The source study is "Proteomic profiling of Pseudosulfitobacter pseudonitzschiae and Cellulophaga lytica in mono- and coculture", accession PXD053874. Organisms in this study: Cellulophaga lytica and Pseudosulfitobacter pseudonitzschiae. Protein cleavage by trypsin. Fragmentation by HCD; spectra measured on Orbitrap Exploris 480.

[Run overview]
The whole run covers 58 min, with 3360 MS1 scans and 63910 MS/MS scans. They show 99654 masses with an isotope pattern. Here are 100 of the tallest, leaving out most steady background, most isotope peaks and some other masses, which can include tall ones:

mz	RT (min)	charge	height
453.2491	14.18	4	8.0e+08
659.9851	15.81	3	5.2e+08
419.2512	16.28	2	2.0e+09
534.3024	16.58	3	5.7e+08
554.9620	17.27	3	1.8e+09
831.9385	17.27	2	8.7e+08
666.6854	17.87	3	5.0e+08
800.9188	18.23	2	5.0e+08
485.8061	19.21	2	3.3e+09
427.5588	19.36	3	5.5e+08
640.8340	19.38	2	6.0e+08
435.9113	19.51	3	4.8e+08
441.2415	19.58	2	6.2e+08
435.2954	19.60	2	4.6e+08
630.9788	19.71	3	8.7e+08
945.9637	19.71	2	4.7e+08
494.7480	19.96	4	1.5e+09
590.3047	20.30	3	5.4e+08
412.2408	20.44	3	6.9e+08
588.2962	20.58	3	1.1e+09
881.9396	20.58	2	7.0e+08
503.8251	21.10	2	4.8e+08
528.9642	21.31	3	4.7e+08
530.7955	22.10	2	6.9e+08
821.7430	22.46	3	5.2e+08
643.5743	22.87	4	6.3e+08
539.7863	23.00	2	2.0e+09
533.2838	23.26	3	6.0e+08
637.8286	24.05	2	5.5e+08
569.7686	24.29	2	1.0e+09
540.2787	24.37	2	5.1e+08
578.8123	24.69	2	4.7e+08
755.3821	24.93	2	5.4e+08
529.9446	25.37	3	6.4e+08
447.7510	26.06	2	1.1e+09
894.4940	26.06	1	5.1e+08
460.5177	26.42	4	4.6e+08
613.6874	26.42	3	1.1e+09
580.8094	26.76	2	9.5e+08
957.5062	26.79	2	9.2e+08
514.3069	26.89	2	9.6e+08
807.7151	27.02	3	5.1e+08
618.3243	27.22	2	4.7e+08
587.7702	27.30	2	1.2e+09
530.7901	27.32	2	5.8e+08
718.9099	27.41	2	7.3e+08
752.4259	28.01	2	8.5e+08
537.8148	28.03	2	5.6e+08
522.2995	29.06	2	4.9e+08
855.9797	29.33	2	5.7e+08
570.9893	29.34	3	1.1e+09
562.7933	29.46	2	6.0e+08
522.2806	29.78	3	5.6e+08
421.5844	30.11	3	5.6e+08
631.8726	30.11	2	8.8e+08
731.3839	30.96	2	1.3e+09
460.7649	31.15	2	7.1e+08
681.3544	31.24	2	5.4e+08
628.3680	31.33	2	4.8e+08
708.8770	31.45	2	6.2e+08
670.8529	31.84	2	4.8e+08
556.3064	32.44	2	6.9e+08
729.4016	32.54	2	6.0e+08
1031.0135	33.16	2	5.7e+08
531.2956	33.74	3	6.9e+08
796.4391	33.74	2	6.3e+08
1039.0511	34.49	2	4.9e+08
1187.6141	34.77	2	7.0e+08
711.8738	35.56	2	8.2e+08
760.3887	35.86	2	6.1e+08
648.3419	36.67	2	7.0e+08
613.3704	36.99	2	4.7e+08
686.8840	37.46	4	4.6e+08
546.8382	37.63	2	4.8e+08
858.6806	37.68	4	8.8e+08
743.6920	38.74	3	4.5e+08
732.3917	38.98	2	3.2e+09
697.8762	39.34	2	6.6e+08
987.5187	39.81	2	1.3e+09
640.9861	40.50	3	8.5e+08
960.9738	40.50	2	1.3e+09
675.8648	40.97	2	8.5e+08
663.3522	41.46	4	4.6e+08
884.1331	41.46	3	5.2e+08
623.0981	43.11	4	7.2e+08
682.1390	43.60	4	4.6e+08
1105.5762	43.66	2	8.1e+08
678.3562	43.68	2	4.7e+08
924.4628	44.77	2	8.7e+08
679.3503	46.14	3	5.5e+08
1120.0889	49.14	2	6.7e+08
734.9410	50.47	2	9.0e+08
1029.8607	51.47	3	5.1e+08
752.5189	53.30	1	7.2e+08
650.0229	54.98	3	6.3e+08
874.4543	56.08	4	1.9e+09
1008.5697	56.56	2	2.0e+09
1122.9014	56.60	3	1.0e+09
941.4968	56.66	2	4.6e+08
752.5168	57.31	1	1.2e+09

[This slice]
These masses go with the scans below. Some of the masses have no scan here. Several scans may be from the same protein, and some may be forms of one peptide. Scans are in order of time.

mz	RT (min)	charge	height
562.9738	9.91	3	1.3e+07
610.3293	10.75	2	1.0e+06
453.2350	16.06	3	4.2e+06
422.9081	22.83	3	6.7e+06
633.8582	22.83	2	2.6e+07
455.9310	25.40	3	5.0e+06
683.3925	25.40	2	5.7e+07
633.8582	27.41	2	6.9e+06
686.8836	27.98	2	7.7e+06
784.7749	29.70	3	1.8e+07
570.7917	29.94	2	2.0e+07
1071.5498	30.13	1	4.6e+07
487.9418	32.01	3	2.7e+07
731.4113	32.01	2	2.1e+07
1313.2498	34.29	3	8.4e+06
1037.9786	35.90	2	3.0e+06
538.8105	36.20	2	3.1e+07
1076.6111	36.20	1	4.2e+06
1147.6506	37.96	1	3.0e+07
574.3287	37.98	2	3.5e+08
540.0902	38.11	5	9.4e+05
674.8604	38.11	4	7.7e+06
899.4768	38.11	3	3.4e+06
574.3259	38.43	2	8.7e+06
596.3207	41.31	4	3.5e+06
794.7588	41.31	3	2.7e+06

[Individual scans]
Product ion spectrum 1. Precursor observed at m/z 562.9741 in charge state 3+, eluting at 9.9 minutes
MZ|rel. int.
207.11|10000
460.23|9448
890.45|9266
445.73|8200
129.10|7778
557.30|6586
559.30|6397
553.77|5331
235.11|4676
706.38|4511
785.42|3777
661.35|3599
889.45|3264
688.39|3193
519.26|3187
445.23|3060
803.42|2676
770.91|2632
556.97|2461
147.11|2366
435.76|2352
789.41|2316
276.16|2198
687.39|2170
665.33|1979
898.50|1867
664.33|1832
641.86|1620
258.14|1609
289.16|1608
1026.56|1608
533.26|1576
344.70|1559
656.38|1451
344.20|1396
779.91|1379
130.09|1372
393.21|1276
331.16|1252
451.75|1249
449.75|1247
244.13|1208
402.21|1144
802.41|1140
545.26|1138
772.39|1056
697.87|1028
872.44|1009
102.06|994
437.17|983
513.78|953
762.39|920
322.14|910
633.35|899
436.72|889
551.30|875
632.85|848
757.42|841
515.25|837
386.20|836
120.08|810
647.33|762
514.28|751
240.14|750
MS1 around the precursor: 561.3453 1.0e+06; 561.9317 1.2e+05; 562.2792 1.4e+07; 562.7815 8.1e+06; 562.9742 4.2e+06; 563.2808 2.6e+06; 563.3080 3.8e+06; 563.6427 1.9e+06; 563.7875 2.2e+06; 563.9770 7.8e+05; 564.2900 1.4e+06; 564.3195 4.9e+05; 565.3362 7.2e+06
Putative peptide: RLRETELIDEVDAK (35%)
Ion assignments: immonium E 102.06, y1-H2O 129.10, y1-NH3 130.09, y1 147.11, y7-H2O 2+ 386.20, b6 2+ 393.21, b7 2+ 449.75, y8 2+ 451.75, prec-H2O 3+ 556.97, prec-NH3 3+ 557.30, b5 656.38, a6 757.42, b13-NH3 2+ 762.39, b13 2+ 770.91, b6 785.42, b7 898.50

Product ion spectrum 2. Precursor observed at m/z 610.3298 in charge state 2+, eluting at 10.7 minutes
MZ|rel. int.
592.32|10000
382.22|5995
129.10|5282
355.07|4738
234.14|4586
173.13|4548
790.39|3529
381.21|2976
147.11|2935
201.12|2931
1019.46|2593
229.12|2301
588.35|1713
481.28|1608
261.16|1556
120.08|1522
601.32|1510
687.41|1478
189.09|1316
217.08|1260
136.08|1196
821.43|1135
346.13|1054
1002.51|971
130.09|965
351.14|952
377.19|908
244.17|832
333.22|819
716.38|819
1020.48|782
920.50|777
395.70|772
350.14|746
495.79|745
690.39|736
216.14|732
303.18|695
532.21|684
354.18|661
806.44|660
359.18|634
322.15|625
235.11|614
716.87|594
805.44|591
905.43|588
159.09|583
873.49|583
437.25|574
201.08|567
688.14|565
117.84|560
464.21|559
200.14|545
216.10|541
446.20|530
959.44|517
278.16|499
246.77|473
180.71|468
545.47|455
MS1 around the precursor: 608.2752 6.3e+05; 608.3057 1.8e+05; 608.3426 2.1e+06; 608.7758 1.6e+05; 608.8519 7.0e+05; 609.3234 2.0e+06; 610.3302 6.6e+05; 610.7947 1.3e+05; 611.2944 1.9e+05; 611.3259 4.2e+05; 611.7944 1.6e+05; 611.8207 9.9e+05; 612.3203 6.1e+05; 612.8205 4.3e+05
Putative peptide: none found

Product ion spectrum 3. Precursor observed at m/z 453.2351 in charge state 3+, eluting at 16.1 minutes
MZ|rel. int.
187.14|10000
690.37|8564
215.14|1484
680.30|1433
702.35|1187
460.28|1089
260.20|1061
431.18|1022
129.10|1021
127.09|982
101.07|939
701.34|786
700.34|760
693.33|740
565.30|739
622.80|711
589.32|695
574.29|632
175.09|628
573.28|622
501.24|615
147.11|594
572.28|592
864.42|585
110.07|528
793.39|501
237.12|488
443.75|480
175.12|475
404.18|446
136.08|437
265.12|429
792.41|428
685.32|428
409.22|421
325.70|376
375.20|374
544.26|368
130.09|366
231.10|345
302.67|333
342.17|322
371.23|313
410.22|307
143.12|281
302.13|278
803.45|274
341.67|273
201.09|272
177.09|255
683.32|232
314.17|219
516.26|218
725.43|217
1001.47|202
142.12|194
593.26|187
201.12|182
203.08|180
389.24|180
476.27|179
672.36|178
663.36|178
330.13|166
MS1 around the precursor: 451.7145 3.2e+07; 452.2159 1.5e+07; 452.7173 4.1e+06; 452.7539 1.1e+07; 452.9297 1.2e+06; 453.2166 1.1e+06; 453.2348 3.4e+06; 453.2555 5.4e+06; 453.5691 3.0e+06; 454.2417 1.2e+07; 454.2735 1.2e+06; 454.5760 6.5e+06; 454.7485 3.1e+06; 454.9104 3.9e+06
Putative peptide: no peptide assigned
Some peaks fit a peptide that may have been co-isolated: TITEAELK, 2+, precursor 452.75. Ions: y1 147.11, b2 215.14, y2 260.20, y3 389.24, y4 460.28, b5 516.26, y5 589.32, y6 690.37, y7 803.45

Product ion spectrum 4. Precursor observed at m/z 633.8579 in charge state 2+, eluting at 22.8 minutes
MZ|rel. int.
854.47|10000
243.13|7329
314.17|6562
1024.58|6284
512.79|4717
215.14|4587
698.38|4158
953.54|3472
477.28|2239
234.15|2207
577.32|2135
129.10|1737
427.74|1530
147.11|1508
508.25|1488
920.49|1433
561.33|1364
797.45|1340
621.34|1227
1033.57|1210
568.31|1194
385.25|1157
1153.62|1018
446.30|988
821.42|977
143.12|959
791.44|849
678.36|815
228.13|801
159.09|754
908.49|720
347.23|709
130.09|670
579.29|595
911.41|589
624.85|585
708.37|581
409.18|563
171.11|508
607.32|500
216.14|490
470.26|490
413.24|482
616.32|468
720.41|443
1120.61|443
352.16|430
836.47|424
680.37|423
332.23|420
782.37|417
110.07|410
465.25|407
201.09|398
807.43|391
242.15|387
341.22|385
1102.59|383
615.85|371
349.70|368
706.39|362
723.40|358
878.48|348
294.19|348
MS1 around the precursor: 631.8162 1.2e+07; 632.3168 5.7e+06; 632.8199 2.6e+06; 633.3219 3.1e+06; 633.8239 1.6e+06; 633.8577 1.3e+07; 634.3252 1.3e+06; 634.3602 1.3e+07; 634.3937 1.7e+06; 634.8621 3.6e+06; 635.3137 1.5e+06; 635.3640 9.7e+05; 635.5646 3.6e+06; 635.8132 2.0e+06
Putative peptide: LEAVGVHDVLSK (99%)
Ion assignments: immonium H 110.07, y1-H2O 129.10, y1-NH3 130.09, internal AV-CO 143.12, y1 147.11, internal AV 171.11, internal EA 201.09, a2 215.14, y2-H2O 216.14, internal AVG 228.13, y2 234.15, b2 243.13, b3 314.17, y3 347.23, y6 2+ 349.70, internal VHD 352.16, a4 385.25, internal GVHD 409.18, b4 413.24, y8 2+ 427.74, y4 446.30, internal HDVL 465.25, b5 470.26, y9 2+ 477.28, y10 2+ 512.79, y5 561.33, y11-H2O 2+ 568.31, y11 2+ 577.32, prec-H2O 2+ 624.85, y6-H2O 680.37, y6 698.38, b7 706.39, y7 797.45, b8 821.42, y8-H2O 836.47, y8 854.47, b9 920.49, y9 953.54, y10 1024.58, b10 1033.57, b11-H2O 1102.59, b11 1120.61, y11 1153.62

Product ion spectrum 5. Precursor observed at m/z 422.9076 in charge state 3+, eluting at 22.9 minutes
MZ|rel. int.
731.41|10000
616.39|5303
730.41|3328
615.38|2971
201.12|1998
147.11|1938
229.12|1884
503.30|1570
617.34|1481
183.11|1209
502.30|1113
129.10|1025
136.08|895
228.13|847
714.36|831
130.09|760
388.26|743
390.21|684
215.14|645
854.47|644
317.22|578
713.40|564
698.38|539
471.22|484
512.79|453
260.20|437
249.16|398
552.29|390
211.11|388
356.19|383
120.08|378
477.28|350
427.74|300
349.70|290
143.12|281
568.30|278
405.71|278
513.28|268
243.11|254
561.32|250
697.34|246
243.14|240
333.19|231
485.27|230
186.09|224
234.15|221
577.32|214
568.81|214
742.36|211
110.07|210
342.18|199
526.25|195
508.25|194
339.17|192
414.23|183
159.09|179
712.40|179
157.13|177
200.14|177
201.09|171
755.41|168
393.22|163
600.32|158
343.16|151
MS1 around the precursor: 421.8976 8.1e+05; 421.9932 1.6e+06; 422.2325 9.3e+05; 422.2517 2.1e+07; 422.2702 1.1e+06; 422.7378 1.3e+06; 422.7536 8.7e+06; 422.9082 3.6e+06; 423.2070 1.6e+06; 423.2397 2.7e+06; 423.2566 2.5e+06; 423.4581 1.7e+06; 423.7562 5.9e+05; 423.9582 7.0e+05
The same neutral mass as scan 4, at another charge and at about the same time. Recurring here: that scan's y5, y6, y6 2+, y8, y8 2+, y9 2+, y10 2+ and y11 2+.
Putative peptide: LEAVGVHDVLSK (90%)
Ion assignments: immonium H 110.07, y1-H2O 129.10, y1-NH3 130.09, y1 147.11, a2 215.14, y2 234.15, b2 243.14, y6 2+ 349.70, y8 2+ 427.74, y9 2+ 477.28, y10 2+ 512.79, y5 561.32, y11 2+ 577.32, y6 698.38, y8 854.47

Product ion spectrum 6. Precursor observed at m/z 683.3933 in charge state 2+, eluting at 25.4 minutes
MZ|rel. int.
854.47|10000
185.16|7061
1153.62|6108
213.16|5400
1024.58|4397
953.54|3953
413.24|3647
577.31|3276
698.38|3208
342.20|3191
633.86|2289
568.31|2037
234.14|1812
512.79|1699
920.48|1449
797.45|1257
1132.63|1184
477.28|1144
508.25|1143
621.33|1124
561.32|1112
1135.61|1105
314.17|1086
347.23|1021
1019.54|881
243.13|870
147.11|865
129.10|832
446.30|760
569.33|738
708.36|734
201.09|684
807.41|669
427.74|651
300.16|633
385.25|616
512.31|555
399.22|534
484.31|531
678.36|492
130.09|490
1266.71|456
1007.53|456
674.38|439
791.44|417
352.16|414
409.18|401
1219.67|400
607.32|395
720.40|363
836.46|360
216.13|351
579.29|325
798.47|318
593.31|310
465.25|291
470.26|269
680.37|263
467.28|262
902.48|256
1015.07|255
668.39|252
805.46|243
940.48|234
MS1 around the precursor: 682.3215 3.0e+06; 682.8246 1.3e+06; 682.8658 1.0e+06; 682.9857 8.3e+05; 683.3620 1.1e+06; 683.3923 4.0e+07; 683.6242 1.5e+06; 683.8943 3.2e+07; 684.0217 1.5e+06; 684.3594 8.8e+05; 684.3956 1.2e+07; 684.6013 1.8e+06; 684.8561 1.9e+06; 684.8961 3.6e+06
Compared with scan 4, this peptide measures about 99.07 Da heavier. Shared peaks include that scan's y8, y8 2+, y9, y9 2+, y10, y10 2+, y11 and y11 2+. Shifted by that mass: scan 4's b2 to 342.20 (b3 here), b3 to 413.24 (b4 here), b4 to 512.31 (b5 here), b5 to 569.33 (b6 here), b7 to 805.46 (b8 here).
Putative peptide: VLEAVGVHDVLSK (99%)
Ion assignments: y1-H2O 129.10, y1-NH3 130.09, y1 147.11, a2 185.16, internal EA 201.09, b2 213.16, y2-H2O 216.13, y2 234.14, internal LE 243.13, internal EAV 300.16, internal LEA 314.17, b3 342.20, y3 347.23, internal VHD 352.16, a4 385.25, internal GVHD 409.18, b4 413.24, y8 2+ 427.74, y4 446.30, internal HDVL 465.25, y9 2+ 477.28, a5 484.31, b5 512.31, y10 2+ 512.79, y5 561.32, y11-H2O 2+ 568.31, b6 569.33, y11 2+ 577.31, y12 2+ 633.86, b7 668.39, prec-H2O 2+ 674.38, y6-H2O 680.37, y6 698.38, y7 797.45, b8 805.46, y8-H2O 836.46, y8 854.47, b9 920.48, y9 953.54, b10 1019.54, y10 1024.58, b11 1132.63, y11-H2O 1135.61, y11 1153.62, b12 1219.67, y12 1266.71

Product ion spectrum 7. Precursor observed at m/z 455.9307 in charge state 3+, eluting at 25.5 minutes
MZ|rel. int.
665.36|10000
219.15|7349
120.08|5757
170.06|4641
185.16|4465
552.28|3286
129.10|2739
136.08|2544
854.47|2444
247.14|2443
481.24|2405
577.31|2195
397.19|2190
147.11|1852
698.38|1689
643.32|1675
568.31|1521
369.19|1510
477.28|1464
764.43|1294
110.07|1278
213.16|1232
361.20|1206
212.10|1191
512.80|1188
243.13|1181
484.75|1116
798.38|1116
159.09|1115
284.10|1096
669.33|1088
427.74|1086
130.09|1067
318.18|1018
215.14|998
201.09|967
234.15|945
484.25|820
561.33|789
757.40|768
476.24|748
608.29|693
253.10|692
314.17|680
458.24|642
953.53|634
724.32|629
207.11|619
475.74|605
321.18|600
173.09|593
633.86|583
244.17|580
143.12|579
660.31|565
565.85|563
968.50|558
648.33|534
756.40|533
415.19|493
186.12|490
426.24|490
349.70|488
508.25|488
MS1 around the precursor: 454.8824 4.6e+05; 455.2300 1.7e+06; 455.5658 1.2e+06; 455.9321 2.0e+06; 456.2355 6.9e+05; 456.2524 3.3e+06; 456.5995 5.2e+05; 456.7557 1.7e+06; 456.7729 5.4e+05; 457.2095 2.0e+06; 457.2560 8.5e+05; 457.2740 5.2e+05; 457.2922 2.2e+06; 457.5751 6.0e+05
Same neutral mass as scan 6, in a different charge state and at about the same time. The peaks in common include scan 6's y6, y8, y8 2+, y9, y9 2+, y10 2+, y11 2+ and y12 2+.
Putative peptide: VLEAVGVHDVLSK (99%)
Ion assignments: immonium H 110.07, y1-H2O 129.10, y1-NH3 130.09, y1 147.11, a2 185.16, b2 213.16, y4-NH3 2+ 215.14, y2 234.15, internal LEA 314.17, y6 2+ 349.70, y8 2+ 427.74, y9 2+ 477.28, y10 2+ 512.80, y5 561.33, y11-H2O 2+ 568.31, y11 2+ 577.31, y12 2+ 633.86, y6 698.38, y8 854.47, y9 953.53

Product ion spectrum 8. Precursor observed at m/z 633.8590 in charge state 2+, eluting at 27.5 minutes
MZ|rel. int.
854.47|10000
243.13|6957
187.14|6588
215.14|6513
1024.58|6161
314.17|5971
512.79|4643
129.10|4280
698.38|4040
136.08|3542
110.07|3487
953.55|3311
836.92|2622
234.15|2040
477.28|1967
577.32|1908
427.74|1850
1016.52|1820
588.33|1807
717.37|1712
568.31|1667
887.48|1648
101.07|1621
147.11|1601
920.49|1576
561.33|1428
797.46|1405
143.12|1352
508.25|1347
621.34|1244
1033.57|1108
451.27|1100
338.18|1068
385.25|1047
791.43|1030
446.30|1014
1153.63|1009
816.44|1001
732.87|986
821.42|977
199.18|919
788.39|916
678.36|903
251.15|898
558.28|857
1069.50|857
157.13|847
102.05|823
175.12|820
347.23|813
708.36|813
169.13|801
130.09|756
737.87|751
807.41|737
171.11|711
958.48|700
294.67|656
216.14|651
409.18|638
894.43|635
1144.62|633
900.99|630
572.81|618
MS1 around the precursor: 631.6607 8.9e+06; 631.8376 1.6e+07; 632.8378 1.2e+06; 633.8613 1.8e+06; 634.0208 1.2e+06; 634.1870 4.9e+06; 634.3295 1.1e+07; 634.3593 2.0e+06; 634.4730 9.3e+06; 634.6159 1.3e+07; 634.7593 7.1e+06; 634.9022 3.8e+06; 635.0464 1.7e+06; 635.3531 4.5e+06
The same precursor as scan 4, but 5 min later. Shared peaks include that scan's y8, y8 2+, y9, y9 2+, y10, y10 2+, y11 and y11 2+.
Putative peptide: LEAVGVHDVLSK (99%)
Ion assignments: immonium E 102.05, immonium H 110.07, y1-H2O 129.10, y1-NH3 130.09, internal AV-CO 143.12, y1 147.11, internal AV 171.11, a2 215.14, y2-H2O 216.14, y2 234.15, b2 243.13, b3 314.17, y3 347.23, y8 2+ 427.74, y4 446.30, y9 2+ 477.28, y10 2+ 512.79, y5 561.33, y11-H2O 2+ 568.31, y11 2+ 577.32, y6 698.38, y7 797.46, b8 821.42, y8 854.47, b9 920.49, y9 953.55, y10 1024.58, b10 1033.57, y11 1153.63

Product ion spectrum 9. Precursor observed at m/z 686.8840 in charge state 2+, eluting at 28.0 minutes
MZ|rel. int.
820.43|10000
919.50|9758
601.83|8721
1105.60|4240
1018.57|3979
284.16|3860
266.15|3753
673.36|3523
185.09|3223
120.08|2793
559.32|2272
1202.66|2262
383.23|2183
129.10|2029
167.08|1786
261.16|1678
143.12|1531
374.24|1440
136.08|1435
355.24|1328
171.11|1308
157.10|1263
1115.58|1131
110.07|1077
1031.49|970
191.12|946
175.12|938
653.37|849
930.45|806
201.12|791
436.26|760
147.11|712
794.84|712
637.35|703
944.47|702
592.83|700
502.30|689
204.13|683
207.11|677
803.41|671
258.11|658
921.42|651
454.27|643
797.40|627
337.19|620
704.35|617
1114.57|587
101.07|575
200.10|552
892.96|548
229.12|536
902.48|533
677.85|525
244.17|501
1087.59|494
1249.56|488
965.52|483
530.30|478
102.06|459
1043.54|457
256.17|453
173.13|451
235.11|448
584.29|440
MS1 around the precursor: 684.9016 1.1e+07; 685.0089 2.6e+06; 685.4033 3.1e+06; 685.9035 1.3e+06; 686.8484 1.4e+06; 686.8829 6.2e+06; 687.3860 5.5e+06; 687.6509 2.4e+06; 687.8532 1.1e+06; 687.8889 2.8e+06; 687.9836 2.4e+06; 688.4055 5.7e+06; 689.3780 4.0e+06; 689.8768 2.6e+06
Putative peptide: none found

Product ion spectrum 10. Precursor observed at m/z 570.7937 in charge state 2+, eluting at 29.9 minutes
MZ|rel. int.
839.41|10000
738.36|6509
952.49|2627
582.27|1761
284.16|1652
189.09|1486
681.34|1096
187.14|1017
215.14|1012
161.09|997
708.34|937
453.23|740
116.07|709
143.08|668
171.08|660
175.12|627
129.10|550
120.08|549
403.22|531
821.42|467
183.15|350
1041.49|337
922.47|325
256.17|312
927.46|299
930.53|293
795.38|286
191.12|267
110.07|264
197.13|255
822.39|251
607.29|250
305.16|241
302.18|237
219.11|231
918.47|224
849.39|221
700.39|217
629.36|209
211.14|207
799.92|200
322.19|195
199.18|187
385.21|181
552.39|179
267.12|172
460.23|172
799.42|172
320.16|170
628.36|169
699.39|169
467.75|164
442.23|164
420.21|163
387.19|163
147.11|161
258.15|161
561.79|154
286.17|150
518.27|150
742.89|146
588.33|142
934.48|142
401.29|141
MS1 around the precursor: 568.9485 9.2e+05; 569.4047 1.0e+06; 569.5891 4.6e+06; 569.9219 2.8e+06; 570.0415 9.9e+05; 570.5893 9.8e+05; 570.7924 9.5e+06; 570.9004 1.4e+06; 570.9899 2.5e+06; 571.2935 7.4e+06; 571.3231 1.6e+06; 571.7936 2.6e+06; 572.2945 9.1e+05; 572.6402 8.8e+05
Putative peptide: AFTITFNNGR (90%)
Ion assignments: immonium F 120.08, y1 175.12, a2 191.12, b2 219.11, b3 320.16, y8-NH3 2+ 453.23, y4 460.23, prec-H2O 2+ 561.79, y5 607.29, y6 708.34, y7 821.42, y8 922.47

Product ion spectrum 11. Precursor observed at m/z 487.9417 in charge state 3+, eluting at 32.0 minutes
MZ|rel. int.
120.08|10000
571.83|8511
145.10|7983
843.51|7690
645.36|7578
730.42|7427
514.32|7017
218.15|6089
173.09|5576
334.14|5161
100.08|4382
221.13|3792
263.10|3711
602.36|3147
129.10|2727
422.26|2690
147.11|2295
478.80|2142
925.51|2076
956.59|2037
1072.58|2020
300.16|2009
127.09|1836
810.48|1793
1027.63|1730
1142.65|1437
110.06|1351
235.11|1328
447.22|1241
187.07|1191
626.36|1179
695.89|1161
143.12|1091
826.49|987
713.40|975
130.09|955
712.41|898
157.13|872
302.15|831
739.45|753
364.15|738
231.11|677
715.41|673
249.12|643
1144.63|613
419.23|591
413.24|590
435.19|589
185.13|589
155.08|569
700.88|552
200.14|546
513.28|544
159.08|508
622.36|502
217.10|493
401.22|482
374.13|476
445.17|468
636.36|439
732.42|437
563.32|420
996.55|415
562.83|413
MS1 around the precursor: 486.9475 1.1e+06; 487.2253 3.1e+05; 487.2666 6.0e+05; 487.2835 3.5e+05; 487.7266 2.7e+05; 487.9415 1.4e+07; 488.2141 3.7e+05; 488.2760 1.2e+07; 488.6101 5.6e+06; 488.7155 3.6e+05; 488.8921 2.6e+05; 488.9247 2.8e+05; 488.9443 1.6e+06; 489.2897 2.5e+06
Putative peptide: ATFDALLQIRDAK (99%)
Ion assignments: immonium F 120.08, y1-H2O 129.10, y1-NH3 130.09, a2 145.10, y1 147.11, b2-H2O 155.08, internal AL-CO 157.13, internal DA-CO 159.08, b2 173.09, internal AL 185.13, internal DA 187.07, y2-H2O 200.14, y2 218.15, internal TF-CO 221.13, internal TF-H2O 231.11, internal FD-CO 235.11, internal TF 249.12, internal FD 263.10, internal DAL 300.16, b3-H2O 302.15, internal FDA 334.14, internal TFD 364.15, internal DALL 413.24, y7 2+ 422.26, b4 435.19, internal FDAL 447.22, y8 2+ 478.80, internal QIRD 513.28, y9 2+ 514.32, y10-H2O 2+ 562.83, y10-H2O 2+ iso1 563.32, y10 2+ 571.83, y5 602.36, y11-H2O 2+ 636.36, y11 2+ 645.36, y12 2+ 695.89, y6-H2O 712.41, y6-NH3 713.40, y6 730.42, y7-NH3 826.49, y7 843.51, y8 956.59, y9 1027.63, y10 1142.65

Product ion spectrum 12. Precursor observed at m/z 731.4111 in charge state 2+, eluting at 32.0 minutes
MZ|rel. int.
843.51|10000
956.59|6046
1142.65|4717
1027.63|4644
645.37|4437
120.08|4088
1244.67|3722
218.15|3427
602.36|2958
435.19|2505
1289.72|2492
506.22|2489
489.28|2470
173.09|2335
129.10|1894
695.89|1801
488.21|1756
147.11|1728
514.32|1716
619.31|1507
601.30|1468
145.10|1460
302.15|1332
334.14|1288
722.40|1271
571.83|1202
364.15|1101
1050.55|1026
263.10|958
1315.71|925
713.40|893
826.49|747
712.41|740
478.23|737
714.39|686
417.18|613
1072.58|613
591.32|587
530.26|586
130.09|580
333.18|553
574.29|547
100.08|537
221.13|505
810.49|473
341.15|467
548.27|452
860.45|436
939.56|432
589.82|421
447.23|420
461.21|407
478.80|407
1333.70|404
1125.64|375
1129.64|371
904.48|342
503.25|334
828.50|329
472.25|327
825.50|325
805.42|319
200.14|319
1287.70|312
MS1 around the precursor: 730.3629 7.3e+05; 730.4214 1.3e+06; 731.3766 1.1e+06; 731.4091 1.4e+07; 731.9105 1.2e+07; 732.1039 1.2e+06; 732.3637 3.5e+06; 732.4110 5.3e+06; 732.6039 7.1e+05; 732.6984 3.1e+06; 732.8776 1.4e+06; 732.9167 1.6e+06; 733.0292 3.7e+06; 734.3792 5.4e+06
Same neutral mass as scan 11, in a different charge state and at about the same time. Recurring here: that scan's y8, y8 2+, y9, y9 2+, y10, y10 2+, y11 2+ and y12 2+.
Putative peptide: ATFDALLQIRDAK (99%)
Ion assignments: immonium F 120.08, y1-H2O 129.10, y1-NH3 130.09, a2 145.10, y1 147.11, b2 173.09, y2-H2O 200.14, y2 218.15, internal FD 263.10, b3-H2O 302.15, y3 333.18, internal FDA 334.14, internal TFD 364.15, b4-H2O 417.18, b4 435.19, internal FDAL 447.23, a5 478.23, y8 2+ 478.80, b5-H2O 488.21, y4 489.28, b5 506.22, y9 2+ 514.32, y10 2+ 571.83, a6 591.32, b6-H2O 601.30, y5 602.36, b6 619.31, y11 2+ 645.37, y12 2+ 695.89, y6-H2O 712.41, b7-H2O 714.39, prec-H2O 2+ 722.40, y7-H2O 825.50, y7 843.51, b8 860.45, y8-NH3 939.56, y8 956.59, y9 1027.63, y10-NH3 1125.64, b10 1129.64, y10 1142.65, b11 1244.67, a12 1287.70, y11 1289.72, b12 1315.71

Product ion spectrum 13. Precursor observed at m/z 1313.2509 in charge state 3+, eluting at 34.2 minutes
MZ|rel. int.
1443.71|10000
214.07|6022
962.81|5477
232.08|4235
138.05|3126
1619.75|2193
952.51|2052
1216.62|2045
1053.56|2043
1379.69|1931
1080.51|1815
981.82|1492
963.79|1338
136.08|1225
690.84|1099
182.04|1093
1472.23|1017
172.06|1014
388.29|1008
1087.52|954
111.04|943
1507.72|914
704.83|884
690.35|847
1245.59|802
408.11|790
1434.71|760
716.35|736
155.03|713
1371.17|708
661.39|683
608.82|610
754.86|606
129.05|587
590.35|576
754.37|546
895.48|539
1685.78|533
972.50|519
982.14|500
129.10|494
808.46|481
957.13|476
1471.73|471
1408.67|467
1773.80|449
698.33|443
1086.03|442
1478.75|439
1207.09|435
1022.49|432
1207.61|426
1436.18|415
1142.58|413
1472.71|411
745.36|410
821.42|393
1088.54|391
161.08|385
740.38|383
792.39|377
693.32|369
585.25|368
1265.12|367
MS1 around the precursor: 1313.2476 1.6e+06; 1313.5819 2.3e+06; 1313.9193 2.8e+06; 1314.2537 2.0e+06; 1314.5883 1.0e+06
Putative peptide: unknown

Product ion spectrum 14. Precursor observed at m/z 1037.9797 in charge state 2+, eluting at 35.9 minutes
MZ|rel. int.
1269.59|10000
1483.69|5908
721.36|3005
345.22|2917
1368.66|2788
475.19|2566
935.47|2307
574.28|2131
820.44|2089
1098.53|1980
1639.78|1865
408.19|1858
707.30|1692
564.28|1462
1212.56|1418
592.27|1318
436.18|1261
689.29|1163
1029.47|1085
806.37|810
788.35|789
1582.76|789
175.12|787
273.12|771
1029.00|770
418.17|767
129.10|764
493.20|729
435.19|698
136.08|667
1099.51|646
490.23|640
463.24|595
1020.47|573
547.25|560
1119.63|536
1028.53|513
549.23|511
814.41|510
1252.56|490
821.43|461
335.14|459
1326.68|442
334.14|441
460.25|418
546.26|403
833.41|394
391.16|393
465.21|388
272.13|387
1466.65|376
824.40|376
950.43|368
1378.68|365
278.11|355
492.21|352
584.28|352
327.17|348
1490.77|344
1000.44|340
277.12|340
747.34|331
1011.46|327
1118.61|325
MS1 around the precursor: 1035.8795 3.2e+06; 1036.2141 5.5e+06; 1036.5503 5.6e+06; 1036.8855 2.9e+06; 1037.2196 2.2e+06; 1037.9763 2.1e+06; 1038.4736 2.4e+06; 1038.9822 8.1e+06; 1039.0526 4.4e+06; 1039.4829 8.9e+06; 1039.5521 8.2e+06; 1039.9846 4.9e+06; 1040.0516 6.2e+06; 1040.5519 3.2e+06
Putative peptide: TGGGYGVDVGNYDVFNDGIR (99%)
Ion assignments: immonium Y 136.08, y1 175.12, internal GVD 272.13, b4 273.12, internal NY 278.11, internal GNY 335.14, y3 345.22, a5 408.19, b5-H2O 418.17, internal YGVD 435.19, b5 436.18, y4 460.25, a6 465.21, b6-H2O 475.19, internal NYDV 492.21, b6 493.20, a7 564.28, b7 592.27, b8-H2O 689.29, b8 707.30, y6 721.36, b9-H2O 788.35, b9 806.37, y7 820.44, y8 935.47, y18-NH3 2+ 950.43, prec-NH3 2+ 1029.47, y9 1098.53, y10 1212.56, y11-NH3 1252.56, y11 1269.59, y12 1368.66, y13-NH3 1466.65, y13 1483.69, y14 1582.76, y15 1639.78

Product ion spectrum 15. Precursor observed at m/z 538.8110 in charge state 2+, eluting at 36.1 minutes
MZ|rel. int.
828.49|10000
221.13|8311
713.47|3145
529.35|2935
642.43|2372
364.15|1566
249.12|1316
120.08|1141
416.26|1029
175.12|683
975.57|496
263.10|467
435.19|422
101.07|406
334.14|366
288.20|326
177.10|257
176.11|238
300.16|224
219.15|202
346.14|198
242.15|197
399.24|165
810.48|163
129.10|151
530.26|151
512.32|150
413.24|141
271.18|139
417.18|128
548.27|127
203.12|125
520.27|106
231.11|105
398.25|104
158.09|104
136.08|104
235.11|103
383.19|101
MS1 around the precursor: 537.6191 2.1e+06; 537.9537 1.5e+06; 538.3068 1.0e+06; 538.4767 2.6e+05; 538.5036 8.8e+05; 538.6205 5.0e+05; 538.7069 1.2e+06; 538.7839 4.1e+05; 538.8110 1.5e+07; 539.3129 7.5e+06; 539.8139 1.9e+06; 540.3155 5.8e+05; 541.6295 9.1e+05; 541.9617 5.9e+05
Putative peptide: TFDALLQIR (99%)
Ion assignments: immonium Q 101.07, immonium F 120.08, y1-NH3 158.09, y1 175.12, a2 221.13, b2-H2O 231.11, internal FD-CO 235.11, internal LQ 242.15, b2 249.12, internal FD 263.10, y2-NH3 271.18, y2 288.20, internal DAL 300.16, internal FDA 334.14, b3-H2O 346.14, b3 364.15, y3-H2O 398.25, y3-NH3 399.24, internal DALL 413.24, y3 416.26, b4-H2O 417.18, b4 435.19, y4-NH3 512.32, y4 529.35, b5-H2O 530.26, b5 548.27, y5 642.43, y6 713.47, y7-H2O 810.48, y7 828.49, y8 975.57

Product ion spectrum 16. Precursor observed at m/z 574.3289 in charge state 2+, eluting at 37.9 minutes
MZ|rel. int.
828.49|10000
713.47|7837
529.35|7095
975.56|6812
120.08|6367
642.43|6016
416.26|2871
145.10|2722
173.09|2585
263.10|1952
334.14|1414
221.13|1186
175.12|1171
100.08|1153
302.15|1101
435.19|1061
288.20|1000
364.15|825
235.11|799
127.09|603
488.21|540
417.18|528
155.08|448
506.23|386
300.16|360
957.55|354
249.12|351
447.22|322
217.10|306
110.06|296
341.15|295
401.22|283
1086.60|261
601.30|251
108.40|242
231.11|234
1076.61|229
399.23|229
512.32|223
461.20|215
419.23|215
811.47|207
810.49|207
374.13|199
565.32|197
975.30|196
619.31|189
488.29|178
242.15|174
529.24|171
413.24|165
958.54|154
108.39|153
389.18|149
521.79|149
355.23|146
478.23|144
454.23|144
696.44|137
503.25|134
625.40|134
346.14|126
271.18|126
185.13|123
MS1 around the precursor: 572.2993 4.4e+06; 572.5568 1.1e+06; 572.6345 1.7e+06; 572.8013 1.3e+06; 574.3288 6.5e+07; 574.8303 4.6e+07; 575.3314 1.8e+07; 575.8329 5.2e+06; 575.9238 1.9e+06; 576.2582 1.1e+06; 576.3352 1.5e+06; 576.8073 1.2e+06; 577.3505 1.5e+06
Relative to scan 15, this peptide measures about 71.04 Da heavier. The peaks in common include scan 15's y1, y2, y3, y4, y5, y6, y7 and y8. Shifted by that mass: that scan's b3 to 435.19 (b4 here), b4 to 506.23 (b5 here), b5 to 619.31 (b6 here).
Putative peptide: ATFDALLQIR (99%)
Ion assignments: immonium F 120.08, a2 145.10, b2-H2O 155.08, b2 173.09, y1 175.12, internal AL 185.13, internal TF-CO 221.13, internal TF-H2O 231.11, internal FD-CO 235.11, internal LQ 242.15, internal TF 249.12, internal FD 263.10, y2-NH3 271.18, y2 288.20, internal DAL 300.16, b3-H2O 302.15, internal FDA 334.14, internal TFD-H2O 346.14, internal LLQ 355.23, internal TFD 364.15, y3-NH3 399.23, internal DALL 413.24, y3 416.26, b4-H2O 417.18, b4 435.19, internal FDAL 447.22, a5 478.23, b5-H2O 488.21, y8 2+ 488.29, b5 506.23, y4-NH3 512.32, y4 529.35, prec-H2O 2+ 565.32, b6-H2O 601.30, b6 619.31, y5-NH3 625.40, y5 642.43, y6-NH3 696.44, y6 713.47, y7-H2O 810.49, y7-NH3 811.47, y7 828.49, y8-H2O 957.55, y8-NH3 958.54, y8 975.56, y9 1076.61

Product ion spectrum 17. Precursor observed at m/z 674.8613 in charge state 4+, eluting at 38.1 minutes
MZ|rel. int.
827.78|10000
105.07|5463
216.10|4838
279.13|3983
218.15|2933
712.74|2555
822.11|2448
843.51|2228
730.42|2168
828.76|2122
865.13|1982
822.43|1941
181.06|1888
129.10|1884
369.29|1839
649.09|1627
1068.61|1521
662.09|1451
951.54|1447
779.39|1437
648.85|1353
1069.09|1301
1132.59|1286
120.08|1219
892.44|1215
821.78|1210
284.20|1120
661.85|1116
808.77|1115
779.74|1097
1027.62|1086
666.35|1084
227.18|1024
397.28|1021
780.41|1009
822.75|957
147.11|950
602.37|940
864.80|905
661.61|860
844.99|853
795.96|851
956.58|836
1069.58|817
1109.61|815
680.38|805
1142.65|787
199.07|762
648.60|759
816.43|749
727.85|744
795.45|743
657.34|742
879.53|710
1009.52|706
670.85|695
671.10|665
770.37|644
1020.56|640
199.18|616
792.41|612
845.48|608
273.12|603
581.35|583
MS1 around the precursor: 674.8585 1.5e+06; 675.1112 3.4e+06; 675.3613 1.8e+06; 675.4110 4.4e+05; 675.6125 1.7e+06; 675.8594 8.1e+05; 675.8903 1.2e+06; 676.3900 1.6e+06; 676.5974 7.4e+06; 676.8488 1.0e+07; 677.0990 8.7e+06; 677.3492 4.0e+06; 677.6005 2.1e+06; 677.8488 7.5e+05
Compared with scan 12, the neutral mass is about 1234.61 Da heavier. Shared peaks include that scan's y1, y2, y5, y7, y8, y9 and y10.
Putative peptide: SQGSSNPHNVVKATFDALLQIRDAK (99%)
Ion assignments: immonium F 120.08, y1-H2O 129.10, y1 147.11, b2-NH3 199.07, internal LL-CO 199.18, b2 216.10, y2 218.15, internal LL 227.18, b3 273.12, y5 602.37, y18 3+ 680.38, y19 3+ 712.74, y6 730.42, y14 2+ 795.45, y14 2+ iso1 795.96, y22 3+ 808.77, y23 3+ 827.78, y7 843.51, y15 2+ 844.99, y17 2+ 951.54, y8 956.58, y9 1027.62, y19 2+ 1068.61, y10 1142.65

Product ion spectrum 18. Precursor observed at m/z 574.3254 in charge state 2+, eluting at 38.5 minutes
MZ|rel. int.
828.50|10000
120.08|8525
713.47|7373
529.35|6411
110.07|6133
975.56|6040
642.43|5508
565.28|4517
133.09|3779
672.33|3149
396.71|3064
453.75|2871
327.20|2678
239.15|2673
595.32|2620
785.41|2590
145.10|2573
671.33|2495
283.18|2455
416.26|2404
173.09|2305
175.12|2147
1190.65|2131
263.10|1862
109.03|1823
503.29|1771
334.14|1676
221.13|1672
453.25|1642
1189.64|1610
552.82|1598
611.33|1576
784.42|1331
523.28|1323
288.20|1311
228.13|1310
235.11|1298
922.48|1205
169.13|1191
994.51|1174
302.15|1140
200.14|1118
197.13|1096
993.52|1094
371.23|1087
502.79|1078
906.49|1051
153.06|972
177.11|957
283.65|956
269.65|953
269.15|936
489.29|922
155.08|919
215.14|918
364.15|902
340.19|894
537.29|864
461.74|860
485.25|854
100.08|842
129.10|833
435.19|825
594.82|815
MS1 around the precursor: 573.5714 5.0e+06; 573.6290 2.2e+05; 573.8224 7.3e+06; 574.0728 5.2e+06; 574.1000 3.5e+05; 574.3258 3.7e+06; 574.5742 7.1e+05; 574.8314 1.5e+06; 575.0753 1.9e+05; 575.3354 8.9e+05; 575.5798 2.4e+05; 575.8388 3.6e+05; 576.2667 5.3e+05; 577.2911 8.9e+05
Same precursor as scan 16. The peaks in common include that scan's y1, y2, y3, y4, y5, y6, y7 and y8.
Putative peptide: ATFDALLQIR (90%)
Ion assignments: immonium F 120.08, a2 145.10, b2-H2O 155.08, b2 173.09, y1 175.12, internal FD-CO 235.11, internal FD 263.10, y2 288.20, b3-H2O 302.15, internal FDA 334.14, internal TFD 364.15, y3 416.26, b4 435.19, y4 529.35, y5 642.43, y6 713.47, y7 828.50, y8 975.56

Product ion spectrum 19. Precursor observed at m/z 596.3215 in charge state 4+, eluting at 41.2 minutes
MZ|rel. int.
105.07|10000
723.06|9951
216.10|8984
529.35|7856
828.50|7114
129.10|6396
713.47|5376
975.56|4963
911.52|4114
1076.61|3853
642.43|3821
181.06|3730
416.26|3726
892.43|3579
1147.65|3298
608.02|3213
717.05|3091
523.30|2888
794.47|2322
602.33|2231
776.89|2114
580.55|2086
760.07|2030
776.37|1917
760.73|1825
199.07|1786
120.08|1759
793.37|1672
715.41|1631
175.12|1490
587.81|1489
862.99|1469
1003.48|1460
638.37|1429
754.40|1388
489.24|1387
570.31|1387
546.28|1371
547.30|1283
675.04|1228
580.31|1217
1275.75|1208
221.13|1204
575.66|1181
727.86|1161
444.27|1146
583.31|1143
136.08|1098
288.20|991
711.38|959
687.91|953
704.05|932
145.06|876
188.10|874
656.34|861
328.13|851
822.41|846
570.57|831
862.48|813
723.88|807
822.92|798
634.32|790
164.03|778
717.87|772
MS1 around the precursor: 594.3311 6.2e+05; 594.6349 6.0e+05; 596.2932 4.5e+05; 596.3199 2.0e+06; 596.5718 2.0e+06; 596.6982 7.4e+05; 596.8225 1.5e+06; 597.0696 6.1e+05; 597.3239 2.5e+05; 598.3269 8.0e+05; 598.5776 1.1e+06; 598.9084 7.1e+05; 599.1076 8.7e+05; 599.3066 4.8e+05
Compared with scan 17, this peptide measures about 314.16 Da lighter. The peaks in common include scan 17's b2. Shifted by that mass: that scan's y5 to 288.20 (y2 here), y6 to 416.26 (y3 here), y7 to 529.35 (y4 here), y8 to 642.43 (y5 here), y9 to 713.47 (y6 here).
Putative peptide: SQGSSNPHNVVKATFDALLQIR (99%)
Ion assignments: immonium F 120.08, internal GS 145.06, y1 175.12, a2 188.10, b2-NH3 199.07, b2 216.10, y2 288.20, y3 416.26, y4 529.35, internal PHNVV 547.30, y15 3+ 575.66, y16 3+ 608.02, y11 2+ 638.37, y5 642.43, b19 3+ 656.34, y18 3+ 675.04, y12 2+ 687.91, y19 3+ 704.05, y6 713.47, y20 3+ 723.06, y14 2+ 794.47, y7 828.50, y15 2+ 862.99, y16 2+ 911.52, y8 975.56, y9 1076.61, y10 1147.65, y11 1275.75

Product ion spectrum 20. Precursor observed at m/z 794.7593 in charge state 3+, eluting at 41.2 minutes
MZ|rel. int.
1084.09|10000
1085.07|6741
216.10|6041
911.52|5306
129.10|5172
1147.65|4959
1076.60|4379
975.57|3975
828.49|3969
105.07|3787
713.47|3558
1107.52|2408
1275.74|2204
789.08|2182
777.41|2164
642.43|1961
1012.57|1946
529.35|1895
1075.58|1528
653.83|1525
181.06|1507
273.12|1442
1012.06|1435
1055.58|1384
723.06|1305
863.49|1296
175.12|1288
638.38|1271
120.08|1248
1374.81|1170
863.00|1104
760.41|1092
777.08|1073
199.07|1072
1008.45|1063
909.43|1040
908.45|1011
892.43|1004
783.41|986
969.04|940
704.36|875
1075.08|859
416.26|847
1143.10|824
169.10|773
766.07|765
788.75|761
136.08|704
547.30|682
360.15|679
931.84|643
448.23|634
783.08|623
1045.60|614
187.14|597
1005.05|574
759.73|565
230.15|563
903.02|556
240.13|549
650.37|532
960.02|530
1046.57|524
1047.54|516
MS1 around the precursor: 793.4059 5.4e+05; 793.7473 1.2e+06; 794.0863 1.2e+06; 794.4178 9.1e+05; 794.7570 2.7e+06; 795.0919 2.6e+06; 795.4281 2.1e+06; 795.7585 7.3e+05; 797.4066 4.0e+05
Same neutral mass as scan 19, at another charge and at about the same time. Shared peaks include that scan's y8, y9, y10, y11, y11 2+, y15 2+, y16 2+ and y20 3+.
Putative peptide: SQGSSNPHNVVKATFDALLQIR (99%)
Ion assignments: immonium F 120.08, y1 175.12, b2-NH3 199.07, b2 216.10, b3 273.12, b4 360.15, y3 416.26, internal PHNV 448.23, y4 529.35, internal PHNVV 547.30, y11 2+ 638.38, y5 642.43, b13 2+ 653.83, b14 2+ 704.36, y6 713.47, y20 3+ 723.06, prec-H2O 3+ 788.75, prec-NH3 3+ 789.08, y7 828.49, y15 2+ 863.00, y15 2+ iso1 863.49, y16 2+ 911.52, y17-NH3 2+ 960.02, y8 975.57, b10 1008.45, y18 2+ 1012.06, y18 2+ iso1 1012.57, y19-H2O 2+ 1046.57, y19 2+ 1055.58, y20-H2O 2+ 1075.08, y20-NH3 2+ 1075.58, y9 1076.60, y20 2+ 1084.09, b11 1107.52, y10 1147.65, y11 1275.74, y12 1374.81

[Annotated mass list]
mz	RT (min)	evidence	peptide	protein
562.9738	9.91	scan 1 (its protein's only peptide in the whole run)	RLRETELIDEVDAK (only a guess)	VOC family protein (A0A9Q2S2G4), if the peptide is right (rests on one peptide)
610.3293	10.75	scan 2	not assigned	-
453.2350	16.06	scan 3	not assigned	-
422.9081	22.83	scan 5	LEAVGVHDVLSK	rpsE
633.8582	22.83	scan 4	LEAVGVHDVLSK	rpsE
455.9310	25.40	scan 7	VLEAVGVHDVLSK	rpsE
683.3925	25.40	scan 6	VLEAVGVHDVLSK	rpsE
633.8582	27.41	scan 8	LEAVGVHDVLSK	rpsE
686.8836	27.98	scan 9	not assigned	-
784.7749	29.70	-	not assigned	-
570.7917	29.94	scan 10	AFTITFNNGR	Nicotinic acid mononucleotide adenyltransferase (F0RFI3)
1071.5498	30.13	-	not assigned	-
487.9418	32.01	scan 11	ATFDALLQIRDAK	rpsE
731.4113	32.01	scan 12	ATFDALLQIRDAK	rpsE
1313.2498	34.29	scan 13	not assigned	-
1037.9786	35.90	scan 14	TGGGYGVDVGNYDVFNDGIR	Nicotinic acid mononucleotide adenyltransferase (F0RFI3)
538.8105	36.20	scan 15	TFDALLQIR	rpsE
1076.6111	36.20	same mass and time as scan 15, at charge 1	TFDALLQIR	rpsE
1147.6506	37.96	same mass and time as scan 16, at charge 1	ATFDALLQIR	rpsE
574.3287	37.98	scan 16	ATFDALLQIR	rpsE
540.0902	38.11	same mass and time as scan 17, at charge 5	SQGSSNPHNVVKATFDALLQIRDAK	rpsE
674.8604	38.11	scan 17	SQGSSNPHNVVKATFDALLQIRDAK	rpsE
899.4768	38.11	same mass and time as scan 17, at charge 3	SQGSSNPHNVVKATFDALLQIRDAK	rpsE
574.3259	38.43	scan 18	ATFDALLQIR	rpsE
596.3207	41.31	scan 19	SQGSSNPHNVVKATFDALLQIR	rpsE
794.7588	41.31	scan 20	SQGSSNPHNVVKATFDALLQIR	rpsE

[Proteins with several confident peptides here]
- Scans 4, 5, 6, 7, 8, 11, 12, 15, 16, 17, 18, 19 and 20: 7 peptides of Small ribosomal subunit protein uS5 (rpsE, F0RF09). These scans cover residues 121-158 of its 174 residues.
- Scans 10 and 14: 2 peptides of Nicotinic acid mononucleotide adenyltransferase (Celly_1102, F0RFI3). These scans cover residues 65-74 and 87-106 of its 306 residues.